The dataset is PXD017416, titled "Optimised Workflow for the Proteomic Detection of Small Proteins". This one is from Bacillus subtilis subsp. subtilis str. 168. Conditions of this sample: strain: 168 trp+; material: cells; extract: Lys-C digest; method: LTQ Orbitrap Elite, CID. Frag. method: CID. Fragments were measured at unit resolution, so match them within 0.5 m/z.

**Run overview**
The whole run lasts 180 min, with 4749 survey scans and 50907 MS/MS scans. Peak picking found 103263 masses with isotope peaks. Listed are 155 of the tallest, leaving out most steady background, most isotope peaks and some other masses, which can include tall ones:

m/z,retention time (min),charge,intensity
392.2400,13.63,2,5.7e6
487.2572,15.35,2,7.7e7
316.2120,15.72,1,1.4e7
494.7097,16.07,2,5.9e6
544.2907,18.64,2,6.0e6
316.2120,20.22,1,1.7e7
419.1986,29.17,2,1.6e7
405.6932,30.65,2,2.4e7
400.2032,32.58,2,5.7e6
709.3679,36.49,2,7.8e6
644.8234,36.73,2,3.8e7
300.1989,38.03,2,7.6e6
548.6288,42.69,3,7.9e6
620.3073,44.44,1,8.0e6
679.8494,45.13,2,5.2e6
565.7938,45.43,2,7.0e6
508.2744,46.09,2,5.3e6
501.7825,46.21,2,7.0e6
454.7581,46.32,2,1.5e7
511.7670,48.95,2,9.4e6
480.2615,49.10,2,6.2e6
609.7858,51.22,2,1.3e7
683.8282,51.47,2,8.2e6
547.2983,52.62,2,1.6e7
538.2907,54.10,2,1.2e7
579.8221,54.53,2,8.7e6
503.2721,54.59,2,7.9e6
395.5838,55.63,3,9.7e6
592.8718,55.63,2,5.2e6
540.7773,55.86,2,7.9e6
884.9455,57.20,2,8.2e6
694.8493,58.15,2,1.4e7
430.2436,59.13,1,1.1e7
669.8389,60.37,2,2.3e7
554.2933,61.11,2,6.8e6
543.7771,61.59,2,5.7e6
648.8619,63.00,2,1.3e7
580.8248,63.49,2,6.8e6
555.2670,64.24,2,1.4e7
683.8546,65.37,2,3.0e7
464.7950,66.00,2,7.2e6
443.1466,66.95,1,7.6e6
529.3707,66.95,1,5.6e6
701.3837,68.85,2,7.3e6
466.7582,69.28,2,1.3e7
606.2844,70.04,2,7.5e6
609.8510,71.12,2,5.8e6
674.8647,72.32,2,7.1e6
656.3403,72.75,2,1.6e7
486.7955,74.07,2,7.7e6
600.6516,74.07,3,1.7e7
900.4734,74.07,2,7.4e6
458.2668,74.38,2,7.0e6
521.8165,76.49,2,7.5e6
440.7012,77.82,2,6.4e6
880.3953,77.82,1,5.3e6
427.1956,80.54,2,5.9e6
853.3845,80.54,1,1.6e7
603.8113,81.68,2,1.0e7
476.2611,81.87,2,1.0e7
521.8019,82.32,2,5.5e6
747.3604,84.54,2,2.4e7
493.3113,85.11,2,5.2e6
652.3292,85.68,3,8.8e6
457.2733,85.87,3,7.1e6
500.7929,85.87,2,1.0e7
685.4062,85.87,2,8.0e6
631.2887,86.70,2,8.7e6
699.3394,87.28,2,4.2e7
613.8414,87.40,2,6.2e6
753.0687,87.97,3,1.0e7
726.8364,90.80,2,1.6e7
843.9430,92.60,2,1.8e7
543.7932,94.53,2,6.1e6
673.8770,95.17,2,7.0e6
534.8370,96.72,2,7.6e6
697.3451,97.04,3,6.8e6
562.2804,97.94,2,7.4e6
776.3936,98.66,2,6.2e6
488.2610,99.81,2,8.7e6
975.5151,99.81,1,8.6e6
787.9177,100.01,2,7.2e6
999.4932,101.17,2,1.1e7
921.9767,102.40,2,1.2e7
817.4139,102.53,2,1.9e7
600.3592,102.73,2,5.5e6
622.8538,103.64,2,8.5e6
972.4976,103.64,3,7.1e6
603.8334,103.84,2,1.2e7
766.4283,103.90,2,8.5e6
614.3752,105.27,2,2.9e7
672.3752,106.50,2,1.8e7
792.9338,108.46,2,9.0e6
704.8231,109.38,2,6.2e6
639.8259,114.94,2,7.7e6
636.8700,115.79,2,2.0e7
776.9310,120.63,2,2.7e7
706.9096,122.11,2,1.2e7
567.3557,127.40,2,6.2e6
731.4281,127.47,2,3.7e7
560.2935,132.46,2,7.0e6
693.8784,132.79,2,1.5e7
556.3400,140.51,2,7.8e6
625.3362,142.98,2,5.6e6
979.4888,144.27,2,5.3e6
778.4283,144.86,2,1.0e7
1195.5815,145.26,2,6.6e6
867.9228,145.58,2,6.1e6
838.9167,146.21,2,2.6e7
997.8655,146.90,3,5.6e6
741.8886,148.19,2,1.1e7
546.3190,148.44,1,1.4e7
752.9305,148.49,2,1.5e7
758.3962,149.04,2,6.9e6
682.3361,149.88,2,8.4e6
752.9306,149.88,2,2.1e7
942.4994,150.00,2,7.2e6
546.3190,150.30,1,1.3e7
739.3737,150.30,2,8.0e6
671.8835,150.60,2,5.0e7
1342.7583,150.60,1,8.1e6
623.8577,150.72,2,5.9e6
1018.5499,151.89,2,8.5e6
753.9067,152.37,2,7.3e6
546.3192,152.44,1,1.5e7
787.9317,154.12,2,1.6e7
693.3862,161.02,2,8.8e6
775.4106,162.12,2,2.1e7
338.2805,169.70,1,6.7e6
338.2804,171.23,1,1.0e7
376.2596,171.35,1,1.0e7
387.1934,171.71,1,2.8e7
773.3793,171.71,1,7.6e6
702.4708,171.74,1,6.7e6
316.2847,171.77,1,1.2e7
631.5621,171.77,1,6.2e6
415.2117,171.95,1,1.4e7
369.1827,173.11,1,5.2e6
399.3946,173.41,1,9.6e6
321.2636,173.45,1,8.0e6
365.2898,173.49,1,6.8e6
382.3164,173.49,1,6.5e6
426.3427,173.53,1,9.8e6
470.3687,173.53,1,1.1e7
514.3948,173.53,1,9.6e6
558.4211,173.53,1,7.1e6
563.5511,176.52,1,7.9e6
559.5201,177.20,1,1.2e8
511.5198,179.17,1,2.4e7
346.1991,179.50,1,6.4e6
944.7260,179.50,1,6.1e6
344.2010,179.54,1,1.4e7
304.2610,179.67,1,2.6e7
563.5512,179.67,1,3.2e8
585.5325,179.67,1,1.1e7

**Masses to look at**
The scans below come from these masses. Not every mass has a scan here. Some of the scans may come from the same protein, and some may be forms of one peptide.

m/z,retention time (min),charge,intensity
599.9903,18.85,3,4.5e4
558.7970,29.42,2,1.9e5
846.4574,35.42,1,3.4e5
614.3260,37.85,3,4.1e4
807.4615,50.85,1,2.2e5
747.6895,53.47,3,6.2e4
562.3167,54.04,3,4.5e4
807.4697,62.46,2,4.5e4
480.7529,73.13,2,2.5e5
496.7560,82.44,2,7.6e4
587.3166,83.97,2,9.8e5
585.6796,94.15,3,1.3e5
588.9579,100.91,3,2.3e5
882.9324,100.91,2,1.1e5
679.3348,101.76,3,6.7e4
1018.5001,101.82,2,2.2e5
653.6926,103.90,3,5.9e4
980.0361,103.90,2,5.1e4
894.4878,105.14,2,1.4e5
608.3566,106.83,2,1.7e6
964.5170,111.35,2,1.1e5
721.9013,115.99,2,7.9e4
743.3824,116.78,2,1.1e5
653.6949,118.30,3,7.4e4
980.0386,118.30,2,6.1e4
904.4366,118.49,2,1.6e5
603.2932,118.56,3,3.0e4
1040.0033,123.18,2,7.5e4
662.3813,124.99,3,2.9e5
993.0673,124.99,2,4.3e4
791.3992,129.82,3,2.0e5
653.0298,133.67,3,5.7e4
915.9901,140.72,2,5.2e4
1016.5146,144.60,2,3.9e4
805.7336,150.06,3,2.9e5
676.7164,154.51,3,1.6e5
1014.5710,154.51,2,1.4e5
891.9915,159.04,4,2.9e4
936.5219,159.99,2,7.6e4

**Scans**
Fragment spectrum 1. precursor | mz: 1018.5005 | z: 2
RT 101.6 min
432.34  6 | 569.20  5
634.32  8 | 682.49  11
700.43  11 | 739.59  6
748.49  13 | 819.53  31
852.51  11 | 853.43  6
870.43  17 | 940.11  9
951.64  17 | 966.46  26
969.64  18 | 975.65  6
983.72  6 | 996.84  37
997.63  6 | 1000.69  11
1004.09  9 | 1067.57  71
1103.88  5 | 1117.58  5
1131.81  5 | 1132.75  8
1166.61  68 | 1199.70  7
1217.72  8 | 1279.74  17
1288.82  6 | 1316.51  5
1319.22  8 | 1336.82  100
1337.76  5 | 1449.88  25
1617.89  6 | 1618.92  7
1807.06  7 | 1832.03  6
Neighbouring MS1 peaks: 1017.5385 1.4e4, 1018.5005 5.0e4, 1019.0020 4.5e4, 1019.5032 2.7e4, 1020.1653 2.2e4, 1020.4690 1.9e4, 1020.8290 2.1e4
Likeliest peptide: TQDGGQIGIVTFANSDGLDK
Reliability: 99%
Interpreted peaks: 432.34 -> y4, 634.32 -> y6, 748.49 -> y7, 819.53 -> y8, 966.46 -> y9, 1067.57 -> y10, 1166.61 -> y11, 1279.74 -> y12, 1336.82 -> y13, 1449.88 -> y14, 1807.06 -> y18, 700.43 -> b7, 870.43 -> b9, 969.64 -> b10, 1217.72 -> b12, 1288.82 -> b13, 1617.89 -> y16-NH3, 569.20 -> b6-H2O, 682.49 -> b7-H2O, 739.59 -> b8-H2O, 852.51 -> b9-H2O, 951.64 -> b10-H2O, 1199.70 -> b12-H2O, 1337.76 -> y13 isotope, 1618.92 -> y16-NH3 isotope

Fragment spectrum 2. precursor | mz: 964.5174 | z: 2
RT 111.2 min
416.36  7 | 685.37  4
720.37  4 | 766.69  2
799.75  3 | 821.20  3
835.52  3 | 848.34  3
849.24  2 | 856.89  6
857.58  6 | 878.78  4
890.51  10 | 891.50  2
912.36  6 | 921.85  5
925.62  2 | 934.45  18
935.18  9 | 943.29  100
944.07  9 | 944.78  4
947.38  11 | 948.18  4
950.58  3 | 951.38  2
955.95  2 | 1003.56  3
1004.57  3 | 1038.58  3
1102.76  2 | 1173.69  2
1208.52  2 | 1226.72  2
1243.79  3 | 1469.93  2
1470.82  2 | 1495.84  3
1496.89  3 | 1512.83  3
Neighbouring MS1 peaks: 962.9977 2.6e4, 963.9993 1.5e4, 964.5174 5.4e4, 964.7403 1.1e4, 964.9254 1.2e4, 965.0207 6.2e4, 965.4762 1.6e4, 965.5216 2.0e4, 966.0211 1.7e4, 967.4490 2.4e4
Likeliest peptide: (carb)-TNPGLTKAVIGLGWDTNK
Reliability: 35%
Could also be: something unlisted (65%)
Interpreted peaks: 720.37 -> y6, 890.51 -> y8, 1003.56 -> y9, 1173.69 -> y11, 835.52 -> y16 2+, 925.62 -> b9, 1038.58 -> b10, 891.50 -> y8 isotope

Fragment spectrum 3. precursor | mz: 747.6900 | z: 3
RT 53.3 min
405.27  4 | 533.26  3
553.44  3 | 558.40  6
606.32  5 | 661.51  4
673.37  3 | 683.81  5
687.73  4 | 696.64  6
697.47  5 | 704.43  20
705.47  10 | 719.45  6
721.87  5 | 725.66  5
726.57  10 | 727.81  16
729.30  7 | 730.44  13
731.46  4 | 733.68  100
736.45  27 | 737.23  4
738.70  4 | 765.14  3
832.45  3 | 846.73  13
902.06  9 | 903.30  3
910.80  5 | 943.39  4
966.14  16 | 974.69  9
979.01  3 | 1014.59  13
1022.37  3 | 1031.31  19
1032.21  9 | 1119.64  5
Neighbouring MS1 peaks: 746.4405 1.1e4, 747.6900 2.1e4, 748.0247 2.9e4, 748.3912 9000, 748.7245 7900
Likeliest peptide: (carb)-HIQQYGTNHSEAILTENDK
Reliability: 85%
Could also be: something unlisted (15%)
Interpreted peaks: 606.32 -> y5, 719.45 -> y6, 832.45 -> y7, 1119.64 -> y10, 736.45 -> y13 2+, 765.14 -> y14 2+, 846.73 -> y15 2+, 910.80 -> y16 2+, 974.69 -> y17 2+, 1031.31 -> y18 2+, 1014.59 -> y9-H2O, 405.27 -> b3-NH3, 533.26 -> b4-NH3, 727.81 -> y13-H2O 2+ or y13-NH3 2+

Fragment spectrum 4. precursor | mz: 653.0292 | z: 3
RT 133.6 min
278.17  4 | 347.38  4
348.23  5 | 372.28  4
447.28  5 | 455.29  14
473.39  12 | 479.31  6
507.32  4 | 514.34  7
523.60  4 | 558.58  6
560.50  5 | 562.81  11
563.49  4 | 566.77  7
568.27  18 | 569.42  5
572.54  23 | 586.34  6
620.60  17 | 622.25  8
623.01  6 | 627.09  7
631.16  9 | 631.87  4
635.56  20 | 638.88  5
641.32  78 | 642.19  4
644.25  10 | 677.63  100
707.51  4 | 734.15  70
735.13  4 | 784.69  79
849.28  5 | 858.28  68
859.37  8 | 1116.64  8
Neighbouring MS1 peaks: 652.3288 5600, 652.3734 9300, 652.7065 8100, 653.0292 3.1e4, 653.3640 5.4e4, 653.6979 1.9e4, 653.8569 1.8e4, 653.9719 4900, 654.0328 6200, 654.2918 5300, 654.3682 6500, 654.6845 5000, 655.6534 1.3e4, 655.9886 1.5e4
Likeliest peptide: ELFTLNDGLDVLIPRGGK
Reliability: 99%
Interpreted peaks: 514.34 -> y5, 562.81 -> y11 2+, 620.60 -> y12 2+, 677.63 -> y13 2+, 734.15 -> y14 2+, 784.69 -> y15 2+, 858.28 -> y16 2+, 572.54 -> y16 3+, 372.28 -> b3-H2O, 473.39 -> b4-H2O, 586.34 -> b5-H2O

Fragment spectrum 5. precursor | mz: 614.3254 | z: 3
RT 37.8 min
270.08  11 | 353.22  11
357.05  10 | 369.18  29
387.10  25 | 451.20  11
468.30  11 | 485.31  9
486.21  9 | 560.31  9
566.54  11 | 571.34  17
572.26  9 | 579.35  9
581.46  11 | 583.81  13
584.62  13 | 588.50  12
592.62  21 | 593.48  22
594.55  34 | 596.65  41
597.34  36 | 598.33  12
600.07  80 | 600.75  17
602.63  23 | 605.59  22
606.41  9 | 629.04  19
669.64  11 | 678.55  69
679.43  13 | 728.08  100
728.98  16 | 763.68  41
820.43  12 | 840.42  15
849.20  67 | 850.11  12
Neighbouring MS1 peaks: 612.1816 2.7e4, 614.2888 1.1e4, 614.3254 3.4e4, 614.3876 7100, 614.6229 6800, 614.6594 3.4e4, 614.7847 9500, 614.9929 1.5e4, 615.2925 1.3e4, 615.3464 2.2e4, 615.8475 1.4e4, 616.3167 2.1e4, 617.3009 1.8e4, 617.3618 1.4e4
Likeliest peptide: (carb)-TGNAVVLRGSSSAIHSNK
Reliability: 60%
Could also be: something unlisted (40%)
Interpreted peaks: 485.31 -> y4, 629.04 -> y12 2+, 678.55 -> y13 2+, 728.08 -> y14 2+, 763.68 -> y15 2+, 820.43 -> y16 2+, 849.20 -> y17 2+, 566.54 -> y17 3+, 387.10 -> b4, 369.18 -> b4-H2O, 468.30 -> b5-H2O or y4-NH3

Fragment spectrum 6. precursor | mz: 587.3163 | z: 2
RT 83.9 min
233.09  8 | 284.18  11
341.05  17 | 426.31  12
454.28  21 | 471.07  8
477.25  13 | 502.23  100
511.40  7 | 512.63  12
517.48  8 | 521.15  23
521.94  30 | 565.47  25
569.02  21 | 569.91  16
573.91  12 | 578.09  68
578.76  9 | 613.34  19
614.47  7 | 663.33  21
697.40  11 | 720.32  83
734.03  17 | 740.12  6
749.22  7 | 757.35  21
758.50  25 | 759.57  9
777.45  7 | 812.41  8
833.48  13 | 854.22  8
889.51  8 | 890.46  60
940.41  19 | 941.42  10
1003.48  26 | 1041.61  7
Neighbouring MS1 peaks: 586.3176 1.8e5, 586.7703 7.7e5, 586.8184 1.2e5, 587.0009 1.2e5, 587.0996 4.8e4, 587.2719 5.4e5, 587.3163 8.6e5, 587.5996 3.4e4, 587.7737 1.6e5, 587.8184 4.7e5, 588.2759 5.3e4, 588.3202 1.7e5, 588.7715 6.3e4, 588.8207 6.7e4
Likeliest peptide: AVIGLGWDTNK
Reliability: 99%
Interpreted peaks: 477.25 -> y4, 663.33 -> y5, 720.32 -> y6, 833.48 -> y7, 890.46 -> y8, 1003.48 -> y9, 502.23 -> y9 2+, 284.18 -> b3, 454.28 -> b5, 511.40 -> b6, 697.40 -> b7, 812.41 -> b8, 426.31 -> a5, 578.09 -> prec-H2O 2+

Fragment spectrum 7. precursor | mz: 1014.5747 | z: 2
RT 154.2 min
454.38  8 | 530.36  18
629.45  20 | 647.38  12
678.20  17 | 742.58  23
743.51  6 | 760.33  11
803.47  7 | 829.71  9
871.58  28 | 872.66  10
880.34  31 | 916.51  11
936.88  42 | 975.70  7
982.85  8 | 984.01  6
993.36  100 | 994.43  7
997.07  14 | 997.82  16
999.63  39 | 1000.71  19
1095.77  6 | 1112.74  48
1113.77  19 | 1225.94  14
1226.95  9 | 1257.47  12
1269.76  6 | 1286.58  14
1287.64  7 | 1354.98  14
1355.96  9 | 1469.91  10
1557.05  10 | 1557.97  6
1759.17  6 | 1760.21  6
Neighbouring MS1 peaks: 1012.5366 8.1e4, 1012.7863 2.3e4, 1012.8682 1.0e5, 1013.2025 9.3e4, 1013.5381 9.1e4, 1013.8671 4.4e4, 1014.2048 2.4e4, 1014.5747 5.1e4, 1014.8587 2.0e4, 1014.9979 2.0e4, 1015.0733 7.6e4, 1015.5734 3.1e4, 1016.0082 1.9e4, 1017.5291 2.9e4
Likeliest peptide: (carb)-IITTSDEILQELVNLKR
Reliability: 85%
Could also be: something unlisted (15%)
Interpreted peaks: 530.36 -> y4, 629.45 -> y5, 742.58 -> y6, 871.58 -> y7, 999.63 -> y8, 1112.74 -> y9, 1225.94 -> y10, 1354.98 -> y11, 678.20 -> y11 2+, 1469.91 -> y12, 1557.05 -> y13, 829.71 -> y14 2+, 1759.17 -> y15, 880.34 -> y15 2+, 936.88 -> y16 2+, 803.47 -> b7, 916.51 -> b8, 1286.58 -> b11, 1095.77 -> y9-NH3, 454.38 -> b4-H2O, 1269.76 -> b11-NH3, 743.51 -> y6 isotope, 872.66 -> y7 isotope, 1000.71 -> y8 isotope, 1113.77 -> y9 isotope, 1226.95 -> y10 isotope, 1287.64 -> b11 isotope, 1355.96 -> y11 isotope, 1557.97 -> y13 isotope, 1760.21 -> y15 isotope

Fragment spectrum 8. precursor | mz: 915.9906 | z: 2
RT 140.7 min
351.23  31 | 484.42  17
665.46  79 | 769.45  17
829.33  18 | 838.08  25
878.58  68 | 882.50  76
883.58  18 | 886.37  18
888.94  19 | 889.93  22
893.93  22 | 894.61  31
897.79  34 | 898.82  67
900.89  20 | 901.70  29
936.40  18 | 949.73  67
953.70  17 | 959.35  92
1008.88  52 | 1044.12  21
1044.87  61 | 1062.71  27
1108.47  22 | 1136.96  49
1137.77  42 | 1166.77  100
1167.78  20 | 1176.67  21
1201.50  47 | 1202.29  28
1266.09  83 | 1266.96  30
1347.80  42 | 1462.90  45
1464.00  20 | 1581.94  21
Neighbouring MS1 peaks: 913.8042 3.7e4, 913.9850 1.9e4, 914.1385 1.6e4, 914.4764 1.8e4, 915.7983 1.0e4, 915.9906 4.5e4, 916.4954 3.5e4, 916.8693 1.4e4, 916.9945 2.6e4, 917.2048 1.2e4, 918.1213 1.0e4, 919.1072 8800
Likeliest peptide: (carb)-LDVIGNNIANVNTVGFK
Reliability: 80%
Could also be: something unlisted (20%)
Interpreted peaks: 351.23 -> y3, 665.46 -> y6, 878.58 -> y8, 949.73 -> y9, 1062.71 -> y10, 1176.67 -> y11, 1347.80 -> y13, 838.08 -> y16 2+, 484.42 -> b4, 769.45 -> b7, 882.50 -> b8, 953.70 -> b9, 1166.77 -> b11, 1462.90 -> b14-H2O, 883.58 -> b8 isotope, 1167.78 -> b11 isotope, 1464.00 -> b14-H2O isotope

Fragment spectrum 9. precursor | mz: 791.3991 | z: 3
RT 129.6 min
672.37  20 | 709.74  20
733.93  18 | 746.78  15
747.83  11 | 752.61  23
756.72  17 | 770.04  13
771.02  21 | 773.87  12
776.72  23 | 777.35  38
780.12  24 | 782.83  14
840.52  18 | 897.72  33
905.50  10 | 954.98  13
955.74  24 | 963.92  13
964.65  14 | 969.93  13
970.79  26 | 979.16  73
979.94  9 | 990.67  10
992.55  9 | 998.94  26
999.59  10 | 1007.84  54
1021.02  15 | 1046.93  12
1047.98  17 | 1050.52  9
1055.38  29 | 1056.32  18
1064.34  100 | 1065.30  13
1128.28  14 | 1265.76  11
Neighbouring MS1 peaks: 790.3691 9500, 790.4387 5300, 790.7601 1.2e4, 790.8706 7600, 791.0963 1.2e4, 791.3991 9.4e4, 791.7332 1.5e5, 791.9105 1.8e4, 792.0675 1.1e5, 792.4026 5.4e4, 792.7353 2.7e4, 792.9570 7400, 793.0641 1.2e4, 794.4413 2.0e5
Likeliest peptide: FNAIGSGFSGGLAALC(cam)RNYGLQV
Reliability: 90%
Interpreted peaks: 746.78 -> y14 2+, 963.92 -> y19 2+, 1021.02 -> y20 2+, 840.52 -> b17 2+, 897.72 -> b18 2+, 979.16 -> b19 2+, 1007.84 -> b20 2+, 1064.34 -> b21 2+, 1128.28 -> b22 2+, 777.35 -> b8-NH3

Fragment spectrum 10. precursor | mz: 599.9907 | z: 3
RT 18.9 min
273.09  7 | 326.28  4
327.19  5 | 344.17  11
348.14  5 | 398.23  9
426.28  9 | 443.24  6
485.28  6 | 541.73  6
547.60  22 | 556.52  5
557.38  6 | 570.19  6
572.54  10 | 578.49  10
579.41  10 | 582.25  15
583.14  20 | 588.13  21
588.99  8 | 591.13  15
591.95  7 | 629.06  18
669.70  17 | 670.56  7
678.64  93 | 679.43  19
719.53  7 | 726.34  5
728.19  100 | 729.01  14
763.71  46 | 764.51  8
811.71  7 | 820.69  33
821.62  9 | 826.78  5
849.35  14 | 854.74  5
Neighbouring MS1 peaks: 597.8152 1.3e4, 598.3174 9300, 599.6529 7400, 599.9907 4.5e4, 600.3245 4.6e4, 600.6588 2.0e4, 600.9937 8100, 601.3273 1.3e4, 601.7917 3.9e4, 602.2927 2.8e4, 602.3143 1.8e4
Likeliest peptide: TGNAVVLRGSSSAIHSNK
Reliability: 99%
Interpreted peaks: 348.14 -> y3, 485.28 -> y4, 572.54 -> y11 2+, 629.06 -> y12 2+, 678.64 -> y13 2+, 728.19 -> y14 2+, 763.71 -> y15 2+, 820.69 -> y16 2+, 547.60 -> y16 3+, 849.35 -> y17 2+, 273.09 -> b3, 344.17 -> b4, 443.24 -> b5, 826.78 -> b17 2+, 327.19 -> b4-NH3

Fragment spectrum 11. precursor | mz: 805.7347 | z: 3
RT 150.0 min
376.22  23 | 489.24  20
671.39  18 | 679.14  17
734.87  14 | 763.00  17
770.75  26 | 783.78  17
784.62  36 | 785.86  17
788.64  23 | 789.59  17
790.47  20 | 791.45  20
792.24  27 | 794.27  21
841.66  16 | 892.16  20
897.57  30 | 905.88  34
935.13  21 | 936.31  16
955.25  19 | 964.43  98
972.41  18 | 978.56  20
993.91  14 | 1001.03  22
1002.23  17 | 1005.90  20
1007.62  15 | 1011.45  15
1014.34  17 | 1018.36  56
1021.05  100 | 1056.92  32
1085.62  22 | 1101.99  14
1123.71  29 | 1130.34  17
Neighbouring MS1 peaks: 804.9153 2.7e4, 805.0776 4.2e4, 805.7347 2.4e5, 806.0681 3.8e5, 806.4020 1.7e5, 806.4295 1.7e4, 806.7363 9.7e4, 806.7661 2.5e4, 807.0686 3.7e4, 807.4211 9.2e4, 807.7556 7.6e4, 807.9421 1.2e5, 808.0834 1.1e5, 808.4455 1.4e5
Likeliest peptide: (carb)-FNAIGSGFSGGLAALC(cam)RNYGLQV
Reliability: 30%
Could also be: something unlisted (70%)
Interpreted peaks: 892.16 -> y17 2+, 376.22 -> b3, 489.24 -> b4, 783.78 -> b16 2+, 1085.62 -> b21 2+, 964.43 -> y19 2+ or b10-NH3

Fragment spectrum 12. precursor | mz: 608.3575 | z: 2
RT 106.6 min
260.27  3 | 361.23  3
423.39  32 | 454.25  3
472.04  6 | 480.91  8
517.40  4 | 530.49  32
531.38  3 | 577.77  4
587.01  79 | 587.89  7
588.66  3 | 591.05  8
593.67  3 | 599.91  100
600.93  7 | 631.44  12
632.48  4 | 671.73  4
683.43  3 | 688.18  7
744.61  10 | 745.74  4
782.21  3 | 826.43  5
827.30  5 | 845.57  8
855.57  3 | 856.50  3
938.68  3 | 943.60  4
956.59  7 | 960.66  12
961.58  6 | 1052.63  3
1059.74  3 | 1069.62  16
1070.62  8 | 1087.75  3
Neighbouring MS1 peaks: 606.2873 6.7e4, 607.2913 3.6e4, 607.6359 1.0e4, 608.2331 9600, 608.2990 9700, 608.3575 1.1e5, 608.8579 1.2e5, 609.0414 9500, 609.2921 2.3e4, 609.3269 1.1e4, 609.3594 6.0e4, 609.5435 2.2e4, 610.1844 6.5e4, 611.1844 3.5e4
Likeliest peptide: (carb)-IVDTLNRTLK
Reliability: 90%
Interpreted peaks: 260.27 -> y2, 361.23 -> y3, 517.40 -> y4, 631.44 -> y5, 744.61 -> y6, 845.57 -> y7, 423.39 -> y7 2+, 960.66 -> y8, 480.91 -> y8 2+, 1059.74 -> y9, 530.49 -> y9 2+, 855.57 -> b7, 956.59 -> b8, 1069.62 -> b9, 943.60 -> y8-NH3, 454.25 -> b4-H2O, 938.68 -> b8-H2O, 1052.63 -> b9-NH3, 632.48 -> y5 isotope, 745.74 -> y6 isotope, 961.58 -> y8 isotope, 1070.62 -> b9 isotope

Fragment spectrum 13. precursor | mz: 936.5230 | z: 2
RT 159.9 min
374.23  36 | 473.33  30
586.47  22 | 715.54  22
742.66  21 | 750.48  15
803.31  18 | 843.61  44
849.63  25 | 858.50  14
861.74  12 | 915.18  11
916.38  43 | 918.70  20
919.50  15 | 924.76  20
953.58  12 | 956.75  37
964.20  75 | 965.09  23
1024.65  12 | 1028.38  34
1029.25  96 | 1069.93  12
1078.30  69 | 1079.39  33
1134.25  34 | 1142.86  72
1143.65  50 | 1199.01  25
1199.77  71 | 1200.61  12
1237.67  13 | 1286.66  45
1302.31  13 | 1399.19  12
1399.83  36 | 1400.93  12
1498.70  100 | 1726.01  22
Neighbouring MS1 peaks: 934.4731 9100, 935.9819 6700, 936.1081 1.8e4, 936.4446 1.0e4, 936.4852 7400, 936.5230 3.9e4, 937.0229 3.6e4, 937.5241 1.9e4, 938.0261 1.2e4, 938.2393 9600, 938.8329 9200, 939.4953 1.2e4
Relative to scan 7, this peptide measures about 156.10 Da lighter. The peaks in common include that scan's b7, b8 and b11. Moved by the same mass: scan 7's y4 to 374.23 (y3 here), y5 to 473.33 (y4 here), y6 to 586.47 (y5 here), y7 to 715.54 (y6 here), y8 to 843.61 (y7 here).
Likeliest peptide: (carb)-IITTSDEILQELVNLK
Reliability: 90%
Interpreted peaks: 374.23 -> y3, 473.33 -> y4, 586.47 -> y5, 715.54 -> y6, 843.61 -> y7, 956.75 -> y8, 1069.93 -> y9, 1199.01 -> y10, 858.50 -> y15 2+, 803.31 -> b7, 916.38 -> b8, 1286.66 -> b11, 1399.83 -> b12, 1498.70 -> b13, 1726.01 -> b15, 742.66 -> y13-H2O 2+, 849.63 -> y15-H2O 2+

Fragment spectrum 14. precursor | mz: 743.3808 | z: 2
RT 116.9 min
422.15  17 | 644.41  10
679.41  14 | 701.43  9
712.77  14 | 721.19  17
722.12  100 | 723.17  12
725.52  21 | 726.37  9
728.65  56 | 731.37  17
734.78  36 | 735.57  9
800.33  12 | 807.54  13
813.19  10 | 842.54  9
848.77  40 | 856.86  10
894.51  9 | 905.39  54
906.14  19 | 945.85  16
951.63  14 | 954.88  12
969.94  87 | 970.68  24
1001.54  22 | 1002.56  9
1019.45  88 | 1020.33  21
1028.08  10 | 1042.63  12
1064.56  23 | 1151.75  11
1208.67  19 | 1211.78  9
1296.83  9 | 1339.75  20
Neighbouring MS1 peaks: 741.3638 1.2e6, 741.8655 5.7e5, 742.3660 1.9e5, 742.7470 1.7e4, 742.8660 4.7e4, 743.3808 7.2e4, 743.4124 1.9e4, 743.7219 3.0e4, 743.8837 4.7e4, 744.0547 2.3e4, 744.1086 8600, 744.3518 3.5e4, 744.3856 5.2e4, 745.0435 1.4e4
Likeliest peptide: (carb)-MLRSLYSGISGMK
Reliability: 65%
Could also be: something unlisted (35%)
Interpreted peaks: 679.41 -> y7, 842.54 -> y8, 1042.63 -> y10, 644.41 -> b5, 807.54 -> b6, 894.51 -> b7, 951.63 -> b8, 1064.56 -> b9, 1151.75 -> b10, 1208.67 -> b11, 1339.75 -> b12, 422.15 -> y4 or y8 2+, 734.78 -> prec-H2O 2+

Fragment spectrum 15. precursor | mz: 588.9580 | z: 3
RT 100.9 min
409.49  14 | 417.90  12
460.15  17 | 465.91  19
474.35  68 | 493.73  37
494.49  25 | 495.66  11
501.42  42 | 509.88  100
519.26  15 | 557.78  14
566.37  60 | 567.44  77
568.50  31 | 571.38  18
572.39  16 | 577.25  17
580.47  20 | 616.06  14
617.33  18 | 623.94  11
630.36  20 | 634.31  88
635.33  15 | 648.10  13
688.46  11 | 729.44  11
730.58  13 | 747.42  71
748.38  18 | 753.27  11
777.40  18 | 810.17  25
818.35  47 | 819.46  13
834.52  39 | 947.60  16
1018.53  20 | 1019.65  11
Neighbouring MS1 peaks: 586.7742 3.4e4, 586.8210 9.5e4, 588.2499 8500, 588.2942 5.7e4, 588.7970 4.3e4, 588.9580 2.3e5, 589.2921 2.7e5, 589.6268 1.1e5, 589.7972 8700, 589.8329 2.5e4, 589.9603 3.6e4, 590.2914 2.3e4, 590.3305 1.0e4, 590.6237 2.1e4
Likeliest peptide: RDNLMFGLALDEENK
Reliability: 99%
Interpreted peaks: 519.26 -> y4, 634.31 -> y5, 747.42 -> y6, 818.35 -> y7, 630.36 -> b5, 777.40 -> b6, 834.52 -> b7, 417.90 -> b7 2+, 947.60 -> b8, 474.35 -> b8 2+, 1018.53 -> b9, 509.88 -> b9 2+, 566.37 -> b10 2+, 623.94 -> b11 2+, 688.46 -> b12 2+, 810.17 -> b14 2+, 617.33 -> y5-NH3, 635.33 -> y5 isotope, 748.38 -> y6 isotope, 819.46 -> y7 isotope, 1019.65 -> b9 isotope

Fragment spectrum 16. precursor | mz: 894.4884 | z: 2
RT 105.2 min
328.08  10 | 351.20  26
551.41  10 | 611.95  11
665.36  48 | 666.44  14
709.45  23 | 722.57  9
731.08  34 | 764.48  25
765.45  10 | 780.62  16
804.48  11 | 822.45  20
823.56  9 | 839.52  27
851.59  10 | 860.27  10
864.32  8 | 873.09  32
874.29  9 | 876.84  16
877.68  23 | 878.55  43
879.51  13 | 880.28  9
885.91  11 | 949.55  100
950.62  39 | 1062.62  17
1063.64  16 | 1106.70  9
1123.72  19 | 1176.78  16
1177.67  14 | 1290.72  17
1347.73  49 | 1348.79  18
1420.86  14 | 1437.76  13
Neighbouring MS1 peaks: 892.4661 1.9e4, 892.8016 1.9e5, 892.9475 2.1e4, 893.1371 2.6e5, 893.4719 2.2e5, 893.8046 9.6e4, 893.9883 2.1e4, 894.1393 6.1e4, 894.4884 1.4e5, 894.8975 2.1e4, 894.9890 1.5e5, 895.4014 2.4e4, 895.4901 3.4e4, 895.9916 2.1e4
Likeliest peptide: LDVIGNNIANVNTVGFK
Reliability: 99%
Interpreted peaks: 351.20 -> y3, 551.41 -> y5, 665.36 -> y6, 764.48 -> y7, 878.55 -> y8, 949.55 -> y9, 1062.62 -> y10, 1176.78 -> y11, 1290.72 -> y12, 1347.73 -> y13, 731.08 -> y14 2+, 780.62 -> y15 2+, 328.08 -> b3, 839.52 -> b8, 1123.72 -> b11, 1437.76 -> b14, 709.45 -> b7-NH3, 822.45 -> b8-NH3, 1106.70 -> b11-NH3, 1420.86 -> b14-NH3, 666.44 -> y6 isotope, 765.45 -> y7 isotope, 823.56 -> b8-NH3 isotope, 879.51 -> y8 isotope, 950.62 -> y9 isotope, 1177.67 -> y11 isotope, 1348.79 -> y13 isotope

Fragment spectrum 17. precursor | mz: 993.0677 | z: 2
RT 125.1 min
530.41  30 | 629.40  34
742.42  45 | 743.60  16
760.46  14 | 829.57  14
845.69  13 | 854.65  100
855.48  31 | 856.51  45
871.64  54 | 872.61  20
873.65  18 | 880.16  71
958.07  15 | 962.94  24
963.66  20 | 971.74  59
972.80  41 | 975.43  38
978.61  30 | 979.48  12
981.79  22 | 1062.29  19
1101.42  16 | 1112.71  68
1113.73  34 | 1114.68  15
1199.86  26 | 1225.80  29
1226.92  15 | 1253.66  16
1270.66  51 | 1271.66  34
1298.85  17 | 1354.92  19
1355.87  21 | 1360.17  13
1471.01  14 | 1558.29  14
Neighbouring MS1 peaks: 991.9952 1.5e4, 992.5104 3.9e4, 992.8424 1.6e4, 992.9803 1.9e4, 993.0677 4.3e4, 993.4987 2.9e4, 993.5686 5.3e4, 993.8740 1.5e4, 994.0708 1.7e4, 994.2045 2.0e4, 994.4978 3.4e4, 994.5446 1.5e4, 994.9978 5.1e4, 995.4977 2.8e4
Compared with scan 7, this peptide measures about 43.01 Da lighter. Recurring here: that scan's y4, y5, y7, y9, y10, y11, y14 2+ and y15 2+. Shifted by that mass: scan 7's b7 to 760.46.
Likeliest peptide: IITTSDEILQELVNLKR
Reliability: 99%
Interpreted peaks: 530.41 -> y4, 629.40 -> y5, 871.64 -> y7, 1112.71 -> y9, 1225.80 -> y10, 1354.92 -> y11, 829.57 -> y14 2+, 880.16 -> y15 2+, 760.46 -> b7, 742.42 -> b7-H2O or y6, 872.61 -> y7 isotope, 1113.73 -> y9 isotope, 1226.92 -> y10 isotope

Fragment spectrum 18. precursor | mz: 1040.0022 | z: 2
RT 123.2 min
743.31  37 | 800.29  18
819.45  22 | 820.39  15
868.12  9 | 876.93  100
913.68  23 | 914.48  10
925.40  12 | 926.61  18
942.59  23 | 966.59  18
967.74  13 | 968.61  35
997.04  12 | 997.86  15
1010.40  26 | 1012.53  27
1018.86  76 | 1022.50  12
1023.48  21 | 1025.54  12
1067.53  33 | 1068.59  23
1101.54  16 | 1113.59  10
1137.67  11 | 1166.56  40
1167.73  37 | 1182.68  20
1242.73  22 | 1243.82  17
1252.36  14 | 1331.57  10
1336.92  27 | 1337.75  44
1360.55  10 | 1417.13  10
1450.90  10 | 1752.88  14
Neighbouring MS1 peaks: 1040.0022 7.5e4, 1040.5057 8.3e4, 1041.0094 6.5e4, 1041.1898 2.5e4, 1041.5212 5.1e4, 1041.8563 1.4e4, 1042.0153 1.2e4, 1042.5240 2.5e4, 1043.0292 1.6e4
Likeliest peptide: unknown

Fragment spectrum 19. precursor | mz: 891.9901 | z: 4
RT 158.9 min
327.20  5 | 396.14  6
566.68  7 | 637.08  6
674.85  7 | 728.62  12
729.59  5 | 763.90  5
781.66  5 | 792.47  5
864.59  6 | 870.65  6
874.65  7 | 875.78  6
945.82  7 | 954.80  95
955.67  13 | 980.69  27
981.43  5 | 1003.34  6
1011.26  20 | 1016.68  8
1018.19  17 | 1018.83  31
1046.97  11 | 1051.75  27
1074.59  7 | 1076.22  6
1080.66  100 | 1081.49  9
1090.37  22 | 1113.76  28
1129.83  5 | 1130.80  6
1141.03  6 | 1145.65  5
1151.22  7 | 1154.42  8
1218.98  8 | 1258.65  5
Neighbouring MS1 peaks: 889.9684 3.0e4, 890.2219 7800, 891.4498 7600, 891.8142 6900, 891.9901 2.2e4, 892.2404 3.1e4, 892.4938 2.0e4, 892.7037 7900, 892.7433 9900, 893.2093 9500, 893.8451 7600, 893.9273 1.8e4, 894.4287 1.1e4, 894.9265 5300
Likeliest peptide: (carb)-ALVSVIYRALEQSALPIHAVQLIEDTSRETAK
Reliability: 80%
Could also be: something unlisted (20%)
Interpreted peaks: 792.47 -> y7, 954.80 -> y17 2+, 1011.26 -> y18 2+, 1046.97 -> y19 2+, 1090.37 -> y20 2+, 1154.42 -> y21 2+, 1218.98 -> y22 2+, 980.69 -> y26 3+, 1080.66 -> y29 3+, 1113.76 -> y30 3+, 1151.22 -> y31 3+, 327.20 -> b3, 1016.68 -> b9, 1129.83 -> b10, 1258.65 -> b11, 1003.34 -> b18 2+, 396.14 -> b4-H2O, 728.62 -> b13-H2O 2+

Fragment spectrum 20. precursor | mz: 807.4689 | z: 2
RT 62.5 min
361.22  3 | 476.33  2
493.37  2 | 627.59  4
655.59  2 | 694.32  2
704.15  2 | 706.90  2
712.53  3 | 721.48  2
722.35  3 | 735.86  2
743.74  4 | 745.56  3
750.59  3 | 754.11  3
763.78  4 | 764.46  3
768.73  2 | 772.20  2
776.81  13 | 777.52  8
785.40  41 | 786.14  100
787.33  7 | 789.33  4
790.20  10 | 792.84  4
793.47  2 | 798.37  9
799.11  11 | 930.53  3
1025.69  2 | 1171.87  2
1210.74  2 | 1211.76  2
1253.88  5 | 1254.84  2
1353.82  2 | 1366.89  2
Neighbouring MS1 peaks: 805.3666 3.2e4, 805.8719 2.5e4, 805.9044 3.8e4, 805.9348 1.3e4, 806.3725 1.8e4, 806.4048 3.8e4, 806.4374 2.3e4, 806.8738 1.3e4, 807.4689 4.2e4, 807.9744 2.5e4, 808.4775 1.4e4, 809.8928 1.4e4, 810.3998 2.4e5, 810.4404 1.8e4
Likeliest peptide: (carb)-AIQLSKGQRIDLTK
Reliability: 40%
Could also be: something unlisted (60%)
Interpreted peaks: 361.22 -> y3, 476.33 -> y4, 745.56 -> y6, 930.53 -> y8, 750.59 -> y13 2+, 1025.69 -> b9, 1253.88 -> b11, 627.59 -> b11 2+, 1366.89 -> b12, 798.37 -> prec-H2O 2+, 1254.84 -> b11 isotope

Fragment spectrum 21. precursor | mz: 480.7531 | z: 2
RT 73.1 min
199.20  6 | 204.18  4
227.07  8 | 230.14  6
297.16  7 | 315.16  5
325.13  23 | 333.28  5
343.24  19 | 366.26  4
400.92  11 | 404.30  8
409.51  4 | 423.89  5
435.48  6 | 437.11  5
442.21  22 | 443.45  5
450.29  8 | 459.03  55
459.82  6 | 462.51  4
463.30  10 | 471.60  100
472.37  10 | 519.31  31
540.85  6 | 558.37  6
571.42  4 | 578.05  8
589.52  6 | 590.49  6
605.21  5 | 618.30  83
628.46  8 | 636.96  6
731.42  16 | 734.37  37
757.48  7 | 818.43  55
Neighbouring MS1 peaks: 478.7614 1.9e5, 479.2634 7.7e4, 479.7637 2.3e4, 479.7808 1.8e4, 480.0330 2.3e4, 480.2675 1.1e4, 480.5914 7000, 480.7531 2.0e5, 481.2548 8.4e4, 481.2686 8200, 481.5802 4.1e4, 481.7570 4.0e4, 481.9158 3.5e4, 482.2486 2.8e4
Likeliest peptide: (carb)-VSIVDAEGK
Reliability: 80%
Could also be: something unlisted (20%)
Interpreted peaks: 204.18 -> y2, 333.28 -> y3, 404.30 -> y4, 519.31 -> y5, 618.30 -> y6, 731.42 -> y7, 366.26 -> y7 2+, 818.43 -> y8, 230.14 -> b2, 343.24 -> b3, 442.21 -> b4, 628.46 -> b6, 757.48 -> b7, 400.92 -> y8-H2O 2+, 325.13 -> b3-H2O, 471.60 -> prec-H2O 2+

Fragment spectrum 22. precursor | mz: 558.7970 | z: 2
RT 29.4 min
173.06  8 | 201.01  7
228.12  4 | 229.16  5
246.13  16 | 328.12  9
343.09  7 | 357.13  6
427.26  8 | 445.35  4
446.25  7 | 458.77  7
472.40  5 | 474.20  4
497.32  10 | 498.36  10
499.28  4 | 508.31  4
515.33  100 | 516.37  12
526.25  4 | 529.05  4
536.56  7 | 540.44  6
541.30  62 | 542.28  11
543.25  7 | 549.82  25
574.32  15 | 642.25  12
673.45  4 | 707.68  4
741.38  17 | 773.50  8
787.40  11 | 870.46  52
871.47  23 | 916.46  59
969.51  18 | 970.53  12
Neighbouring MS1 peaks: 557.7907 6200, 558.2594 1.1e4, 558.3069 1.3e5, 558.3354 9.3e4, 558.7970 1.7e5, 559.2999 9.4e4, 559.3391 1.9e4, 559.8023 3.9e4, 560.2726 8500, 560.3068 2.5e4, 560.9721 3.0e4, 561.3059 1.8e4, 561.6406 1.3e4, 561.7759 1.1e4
Likeliest peptide: TVENVQEAVK
Reliability: 99%
Interpreted peaks: 246.13 -> y2, 446.25 -> y4, 574.32 -> y5, 673.45 -> y6, 787.40 -> y7, 916.46 -> y8, 458.77 -> y8 2+, 508.31 -> y9 2+, 201.01 -> b2, 543.25 -> b5, 228.12 -> y2-H2O, 229.16 -> y2-NH3, 427.26 -> b4-NH3, 526.25 -> b5-NH3, 173.06 -> a2, 549.82 -> prec-H2O 2+

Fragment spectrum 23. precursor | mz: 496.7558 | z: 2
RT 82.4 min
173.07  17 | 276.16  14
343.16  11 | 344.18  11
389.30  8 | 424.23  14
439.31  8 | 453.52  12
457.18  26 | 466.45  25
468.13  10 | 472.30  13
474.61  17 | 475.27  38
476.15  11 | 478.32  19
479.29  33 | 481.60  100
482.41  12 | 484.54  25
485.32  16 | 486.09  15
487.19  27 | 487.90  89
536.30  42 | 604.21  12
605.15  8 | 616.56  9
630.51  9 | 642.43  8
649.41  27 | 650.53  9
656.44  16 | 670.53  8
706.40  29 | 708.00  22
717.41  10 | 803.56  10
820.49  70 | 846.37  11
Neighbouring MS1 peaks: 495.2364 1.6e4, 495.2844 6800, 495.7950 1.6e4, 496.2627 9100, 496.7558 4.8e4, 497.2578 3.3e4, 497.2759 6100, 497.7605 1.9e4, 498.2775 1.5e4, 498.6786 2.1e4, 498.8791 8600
Likeliest peptide: (carb)-ENGLFIEK
Reliability: 90%
Interpreted peaks: 276.16 -> y2, 389.30 -> y3, 536.30 -> y4, 649.41 -> y5, 706.40 -> y6, 820.49 -> y7, 173.07 -> b1, 457.18 -> b4, 604.21 -> b5, 717.41 -> b6, 846.37 -> b7, 487.90 -> prec-H2O 2+, 650.53 -> y5 isotope

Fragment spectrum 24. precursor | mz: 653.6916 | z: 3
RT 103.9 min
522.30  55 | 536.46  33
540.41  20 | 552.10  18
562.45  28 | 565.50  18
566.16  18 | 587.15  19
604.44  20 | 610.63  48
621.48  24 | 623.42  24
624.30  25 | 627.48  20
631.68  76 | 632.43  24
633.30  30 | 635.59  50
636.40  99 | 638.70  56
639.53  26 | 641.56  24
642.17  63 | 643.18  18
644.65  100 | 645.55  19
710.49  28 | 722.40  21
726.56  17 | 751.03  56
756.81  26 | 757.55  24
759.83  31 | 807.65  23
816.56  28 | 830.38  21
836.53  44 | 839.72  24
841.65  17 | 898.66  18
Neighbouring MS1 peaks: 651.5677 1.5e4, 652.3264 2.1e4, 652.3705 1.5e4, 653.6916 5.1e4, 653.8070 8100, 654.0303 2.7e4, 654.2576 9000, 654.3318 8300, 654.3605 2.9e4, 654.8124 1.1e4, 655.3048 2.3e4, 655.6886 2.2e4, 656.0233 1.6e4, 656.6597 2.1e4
Likeliest peptide: LDVIGNNIANVNTVGFK(carb)K
Reliability: 35%
Could also be: something unlisted (65%)
Interpreted peaks: 522.30 -> y4, 621.48 -> y5, 722.40 -> y6, 836.53 -> y7, 759.83 -> y14 2+, 816.56 -> y15 2+, 726.56 -> b7, 562.45 -> b11 2+, 604.44 -> y5-NH3

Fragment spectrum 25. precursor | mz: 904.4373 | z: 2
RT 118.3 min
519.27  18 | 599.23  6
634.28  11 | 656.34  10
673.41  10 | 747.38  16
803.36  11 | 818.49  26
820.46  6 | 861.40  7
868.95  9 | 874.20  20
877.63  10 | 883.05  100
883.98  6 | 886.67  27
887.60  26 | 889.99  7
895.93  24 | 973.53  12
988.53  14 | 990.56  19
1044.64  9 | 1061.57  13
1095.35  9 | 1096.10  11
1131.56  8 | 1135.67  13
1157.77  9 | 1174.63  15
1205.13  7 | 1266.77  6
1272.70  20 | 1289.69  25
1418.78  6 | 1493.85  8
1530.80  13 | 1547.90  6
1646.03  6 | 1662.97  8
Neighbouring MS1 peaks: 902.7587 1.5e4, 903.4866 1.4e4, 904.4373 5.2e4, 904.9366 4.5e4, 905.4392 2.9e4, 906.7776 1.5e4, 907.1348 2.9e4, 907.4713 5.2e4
Relative to scan 15, this peptide measures about 43.01 Da heavier. Recurring here: scan 15's y4, y5, y6 and y7. Shifted by that mass: scan 15's b5 to 673.41, b6 to 820.46, b8 to 990.56, b9 to 1061.57.
Likeliest peptide: (carb)-RDNLMFGLALDEENK
Reliability: 85%
Could also be: something unlisted (15%)
Interpreted peaks: 519.27 -> y4, 634.28 -> y5, 747.38 -> y6, 818.49 -> y7, 988.53 -> y9, 1135.67 -> y10, 1266.77 -> y11, 1493.85 -> y13, 673.41 -> b5, 820.46 -> b6, 990.56 -> b8, 1061.57 -> b9, 1174.63 -> b10, 1289.69 -> b11, 1418.78 -> b12, 1547.90 -> b13, 656.34 -> b5-NH3, 803.36 -> b6-NH3, 973.53 -> b8-NH3, 1044.64 -> b9-NH3, 1272.70 -> b11-NH3, 1530.80 -> b13-NH3

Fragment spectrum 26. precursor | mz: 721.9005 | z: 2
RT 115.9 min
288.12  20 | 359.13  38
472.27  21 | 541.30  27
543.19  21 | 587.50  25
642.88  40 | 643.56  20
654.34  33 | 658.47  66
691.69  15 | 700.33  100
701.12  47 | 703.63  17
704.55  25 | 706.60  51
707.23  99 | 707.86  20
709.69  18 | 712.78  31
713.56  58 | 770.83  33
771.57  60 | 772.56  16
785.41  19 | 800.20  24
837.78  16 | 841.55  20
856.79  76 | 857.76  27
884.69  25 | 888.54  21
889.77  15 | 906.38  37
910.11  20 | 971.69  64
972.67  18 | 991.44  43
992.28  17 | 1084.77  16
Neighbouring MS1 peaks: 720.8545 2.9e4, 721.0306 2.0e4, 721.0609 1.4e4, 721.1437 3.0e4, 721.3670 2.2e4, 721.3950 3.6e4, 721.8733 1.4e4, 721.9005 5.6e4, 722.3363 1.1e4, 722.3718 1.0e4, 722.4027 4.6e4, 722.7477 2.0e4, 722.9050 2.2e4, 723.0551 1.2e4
Likeliest peptide: (carb)-DEALSLIANGLRK
Reliability: 85%
Could also be: something unlisted (15%)
Interpreted peaks: 587.50 -> y5, 658.47 -> y6, 771.57 -> y7, 884.69 -> y8, 971.69 -> y9, 1084.77 -> y10, 543.19 -> y10 2+, 642.88 -> y12 2+, 288.12 -> b2, 359.13 -> b3, 472.27 -> b4, 785.41 -> b7, 541.30 -> b5-H2O, 654.34 -> b6-H2O, 712.78 -> prec-H2O 2+, 772.56 -> y7 isotope, 972.67 -> y9 isotope

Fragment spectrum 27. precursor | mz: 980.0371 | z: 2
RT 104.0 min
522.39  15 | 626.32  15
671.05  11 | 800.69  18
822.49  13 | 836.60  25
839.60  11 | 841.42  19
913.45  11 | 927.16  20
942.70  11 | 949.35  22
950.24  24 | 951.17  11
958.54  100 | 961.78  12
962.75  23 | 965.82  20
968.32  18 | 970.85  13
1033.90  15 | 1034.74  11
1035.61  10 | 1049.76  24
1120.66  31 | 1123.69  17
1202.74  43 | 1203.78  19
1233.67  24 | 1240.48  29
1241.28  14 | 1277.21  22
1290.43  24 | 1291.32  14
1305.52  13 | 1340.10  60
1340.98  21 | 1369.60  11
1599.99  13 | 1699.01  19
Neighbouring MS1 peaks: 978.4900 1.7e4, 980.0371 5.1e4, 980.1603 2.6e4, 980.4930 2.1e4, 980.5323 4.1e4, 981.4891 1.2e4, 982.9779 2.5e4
Likeliest peptide: LDVIGNNIANVNTVGFK(carb)K
Reliability: 25%
Could also be: LDVIGNNIANVNTVGFKK(carb) (15%); something unlisted (60%)
Same sequence; the site is what is uncertain.
Interpreted peaks (first sequence): 522.39 -> y4, 836.60 -> y7, 1049.76 -> y9, 1120.66 -> y10, 1233.67 -> y11, 839.60 -> b8, 1123.69 -> b11, 822.49 -> b8-NH3

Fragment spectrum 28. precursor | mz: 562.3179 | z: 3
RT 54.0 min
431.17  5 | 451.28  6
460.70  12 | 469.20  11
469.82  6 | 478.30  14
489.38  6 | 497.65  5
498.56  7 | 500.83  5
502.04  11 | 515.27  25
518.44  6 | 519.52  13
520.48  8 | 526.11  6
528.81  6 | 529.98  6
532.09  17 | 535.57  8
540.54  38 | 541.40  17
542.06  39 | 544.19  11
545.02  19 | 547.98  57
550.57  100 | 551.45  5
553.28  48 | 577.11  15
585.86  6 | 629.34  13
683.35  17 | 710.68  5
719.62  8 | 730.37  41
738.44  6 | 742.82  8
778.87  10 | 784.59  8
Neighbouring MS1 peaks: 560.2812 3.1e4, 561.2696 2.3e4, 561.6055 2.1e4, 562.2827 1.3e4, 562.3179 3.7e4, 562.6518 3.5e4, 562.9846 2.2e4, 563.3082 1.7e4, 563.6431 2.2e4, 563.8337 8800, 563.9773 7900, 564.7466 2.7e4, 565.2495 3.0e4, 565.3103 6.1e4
Likeliest peptide: GQRIDLTK(carb)TNPGLTK
Reliability: 40%
Could also be: something unlisted (60%)
Interpreted peaks: 515.27 -> y5, 629.34 -> y6, 730.37 -> y7, 451.28 -> y8 2+, 502.04 -> y9 2+, 683.35 -> b6, 478.30 -> b8 2+, 528.81 -> b9 2+, 585.86 -> b10 2+, 553.28 -> b5-NH3, 469.20 -> b8-H2O 2+

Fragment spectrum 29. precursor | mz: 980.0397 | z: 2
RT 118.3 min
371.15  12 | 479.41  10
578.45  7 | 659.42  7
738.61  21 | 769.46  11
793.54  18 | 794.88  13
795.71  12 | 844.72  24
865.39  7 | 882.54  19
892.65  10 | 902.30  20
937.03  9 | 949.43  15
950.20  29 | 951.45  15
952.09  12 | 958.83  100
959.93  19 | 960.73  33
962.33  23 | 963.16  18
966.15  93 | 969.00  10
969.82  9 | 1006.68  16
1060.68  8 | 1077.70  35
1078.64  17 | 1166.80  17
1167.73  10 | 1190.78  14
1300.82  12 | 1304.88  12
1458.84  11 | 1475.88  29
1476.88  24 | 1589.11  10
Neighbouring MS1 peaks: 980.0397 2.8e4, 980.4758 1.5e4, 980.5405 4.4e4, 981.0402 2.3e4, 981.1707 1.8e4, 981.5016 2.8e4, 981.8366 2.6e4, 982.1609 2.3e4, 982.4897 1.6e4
Likeliest peptide: (carb)-LDVIGNNIANVNTVGFKK
Reliability: 85%
Could also be: something unlisted (15%)
Interpreted peaks: 479.41 -> y4, 578.45 -> y5, 793.54 -> y7, 892.65 -> y8, 1006.68 -> y9, 1077.70 -> y10, 1190.78 -> y11, 1304.88 -> y12, 1475.88 -> y14, 738.61 -> y14 2+, 1589.11 -> y15, 844.72 -> y16 2+, 902.30 -> y17 2+, 371.15 -> b3, 769.46 -> b7, 882.54 -> b8, 1166.80 -> b11, 1060.68 -> y10-NH3, 1458.84 -> y14-NH3, 865.39 -> b8-NH3, 1078.64 -> y10 isotope, 1167.73 -> b11 isotope, 1476.88 -> y14 isotope

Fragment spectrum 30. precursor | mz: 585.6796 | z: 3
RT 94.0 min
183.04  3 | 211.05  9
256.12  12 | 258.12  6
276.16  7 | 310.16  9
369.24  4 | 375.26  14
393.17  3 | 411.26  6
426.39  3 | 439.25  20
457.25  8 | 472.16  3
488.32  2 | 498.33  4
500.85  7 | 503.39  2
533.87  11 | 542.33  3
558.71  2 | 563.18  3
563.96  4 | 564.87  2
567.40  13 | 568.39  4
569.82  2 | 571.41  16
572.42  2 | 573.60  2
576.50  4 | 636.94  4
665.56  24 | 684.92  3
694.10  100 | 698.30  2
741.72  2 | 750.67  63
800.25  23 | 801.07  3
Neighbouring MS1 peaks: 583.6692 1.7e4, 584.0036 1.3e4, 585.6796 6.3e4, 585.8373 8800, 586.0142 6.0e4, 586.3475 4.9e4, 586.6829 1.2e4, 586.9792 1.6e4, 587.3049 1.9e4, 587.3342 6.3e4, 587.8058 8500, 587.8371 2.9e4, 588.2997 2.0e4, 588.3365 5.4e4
Likeliest peptide: (carb)-IVLGGGVSRAGELLRSK
Reliability: 85%
Could also be: something unlisted (15%)
Interpreted peaks: 503.39 -> y4, 636.94 -> y12 2+, 665.56 -> y13 2+, 694.10 -> y14 2+, 750.67 -> y15 2+, 800.25 -> y16 2+, 533.87 -> y16 3+, 256.12 -> b2, 369.24 -> b3, 426.39 -> b4

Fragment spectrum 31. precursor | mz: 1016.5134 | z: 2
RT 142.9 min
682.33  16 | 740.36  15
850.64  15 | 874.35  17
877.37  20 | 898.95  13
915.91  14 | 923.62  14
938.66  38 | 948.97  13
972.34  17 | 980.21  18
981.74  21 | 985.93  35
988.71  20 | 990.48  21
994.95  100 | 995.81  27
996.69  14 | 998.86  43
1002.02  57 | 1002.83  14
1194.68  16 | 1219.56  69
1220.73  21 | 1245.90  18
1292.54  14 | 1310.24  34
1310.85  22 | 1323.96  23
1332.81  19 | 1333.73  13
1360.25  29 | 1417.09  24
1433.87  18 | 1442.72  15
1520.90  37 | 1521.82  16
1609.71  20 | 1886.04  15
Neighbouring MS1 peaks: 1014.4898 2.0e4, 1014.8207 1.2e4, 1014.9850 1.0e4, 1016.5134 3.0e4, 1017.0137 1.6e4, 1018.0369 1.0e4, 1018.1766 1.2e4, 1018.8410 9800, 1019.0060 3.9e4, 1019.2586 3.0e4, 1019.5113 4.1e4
Likeliest peptide: (carb)-IEILSTINVEHSDDLYK
Reliability: 75%
Could also be: something unlisted (25%)
Interpreted peaks: 740.36 -> y6, 877.37 -> y7, 1219.56 -> y10, 1332.81 -> y11, 1433.87 -> y12, 1520.90 -> y13, 874.35 -> y15 2+, 938.66 -> y16 2+, 1292.54 -> b11, 1609.71 -> b14, 1886.04 -> b16, 682.33 -> b6-H2O, 1220.73 -> y10 isotope, 1333.73 -> y11 isotope, 1521.82 -> y13 isotope

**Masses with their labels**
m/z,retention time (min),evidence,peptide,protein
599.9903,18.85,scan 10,TGNAVVLRGSSSAIHSNK,proA
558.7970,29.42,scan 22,TVENVQEAVK,proA
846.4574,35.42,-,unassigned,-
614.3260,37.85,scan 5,(carb)-TGNAVVLRGSSSAIHSNK (uncertain),"proA, if the peptide is right"
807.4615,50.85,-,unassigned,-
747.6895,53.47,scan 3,(carb)-HIQQYGTNHSEAILTENDK,proA
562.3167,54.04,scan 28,GQRIDLTK(carb)TNPGLTK (only a guess),"yceE, if the peptide is right"
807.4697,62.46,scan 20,(carb)-AIQLSKGQRIDLTK (only a guess),"yceE, if the peptide is right"
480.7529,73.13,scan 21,(carb)-VSIVDAEGK (uncertain),"flgG, if the peptide is right"
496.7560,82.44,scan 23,(carb)-ENGLFIEK,proA
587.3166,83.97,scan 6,AVIGLGWDTNK,yceE
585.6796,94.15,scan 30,(carb)-IVLGGGVSRAGELLRSK,glcK
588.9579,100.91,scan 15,RDNLMFGLALDEENK,ypmA
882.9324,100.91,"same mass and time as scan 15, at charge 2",RDNLMFGLALDEENK,ypmA
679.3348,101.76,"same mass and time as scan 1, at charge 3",TQDGGQIGIVTFANSDGLDK,flgG
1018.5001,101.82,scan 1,TQDGGQIGIVTFANSDGLDK,flgG
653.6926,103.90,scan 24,LDVIGNNIANVNTVGFK(carb)K (only a guess),"flgG, if the peptide is right"
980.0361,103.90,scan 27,LDVIGNNIANVNTVGFK(carb)K (only a guess),"flgG, if the peptide is right"
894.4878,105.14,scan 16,LDVIGNNIANVNTVGFK,flgG
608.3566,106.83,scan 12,(carb)-IVDTLNRTLK,ypmA
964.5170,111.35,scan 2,(carb)-TNPGLTKAVIGLGWDTNK (only a guess),"yceE, if the peptide is right"
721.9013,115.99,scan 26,(carb)-DEALSLIANGLRK,proA
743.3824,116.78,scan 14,(carb)-MLRSLYSGISGMK (uncertain),"flgG, if the peptide is right"
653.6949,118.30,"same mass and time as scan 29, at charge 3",(carb)-LDVIGNNIANVNTVGFKK,flgG
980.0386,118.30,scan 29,(carb)-LDVIGNNIANVNTVGFKK,flgG
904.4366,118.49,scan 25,(carb)-RDNLMFGLALDEENK,ypmA
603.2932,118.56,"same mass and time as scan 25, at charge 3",(carb)-RDNLMFGLALDEENK,ypmA
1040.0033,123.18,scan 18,unassigned,-
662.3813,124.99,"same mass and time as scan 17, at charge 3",IITTSDEILQELVNLKR,flgG
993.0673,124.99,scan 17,IITTSDEILQELVNLKR,flgG
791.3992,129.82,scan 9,FNAIGSGFSGGLAALC(cam)RNYGLQV,yceE
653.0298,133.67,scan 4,ELFTLNDGLDVLIPRGGK,proA
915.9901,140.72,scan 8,(carb)-LDVIGNNIANVNTVGFK (uncertain),"flgG, if the peptide is right"
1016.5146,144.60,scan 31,(carb)-IEILSTINVEHSDDLYK (uncertain),"ypmA, if the peptide is right"
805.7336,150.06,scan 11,(carb)-FNAIGSGFSGGLAALC(cam)RNYGLQV (only a guess),"yceE, if the peptide is right"
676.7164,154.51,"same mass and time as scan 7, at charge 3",(carb)-IITTSDEILQELVNLKR,flgG
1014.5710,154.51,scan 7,(carb)-IITTSDEILQELVNLKR,flgG
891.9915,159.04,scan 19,(carb)-ALVSVIYRALEQSALPIHAVQLIEDTSRETAK (uncertain),"proA, if the peptide is right"
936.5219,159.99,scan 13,(carb)-IITTSDEILQELVNLK,flgG

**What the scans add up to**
- Scans 1, 7, 13, 16, 17 and 29: 5 peptides of Flagellar basal-body rod protein FlgG (flgG, P23446). These scans cover residues 19-36, 168-187 and 248-264 of its 264 residues. Scans 8, 14, 21, 24 and 27 may belong here too.
- Scans 3, 4, 10, 22, 23 and 26: 6 peptides of Gamma-glutamyl phosphate reductase (proA, P39821). These scans cover residues 27-39, 102-109, 138-155, 188-205 and 320-348 of its 415 residues. Scans 5 and 19 may belong here too.
- Scans 6 and 9: 2 peptides of Uncharacterized protein YceE (yceE, O34384). These scans cover residues 23-33 and 170-192 of its 192 residues. Scans 2, 11, 20 and 28 may belong here too.
- Scans 12, 15 and 25: 2 peptides of Uncharacterized protein YpmA (ypmA, P54395). These scans cover residues 22-46 of its 56 residues. Scan 31 may belong here too.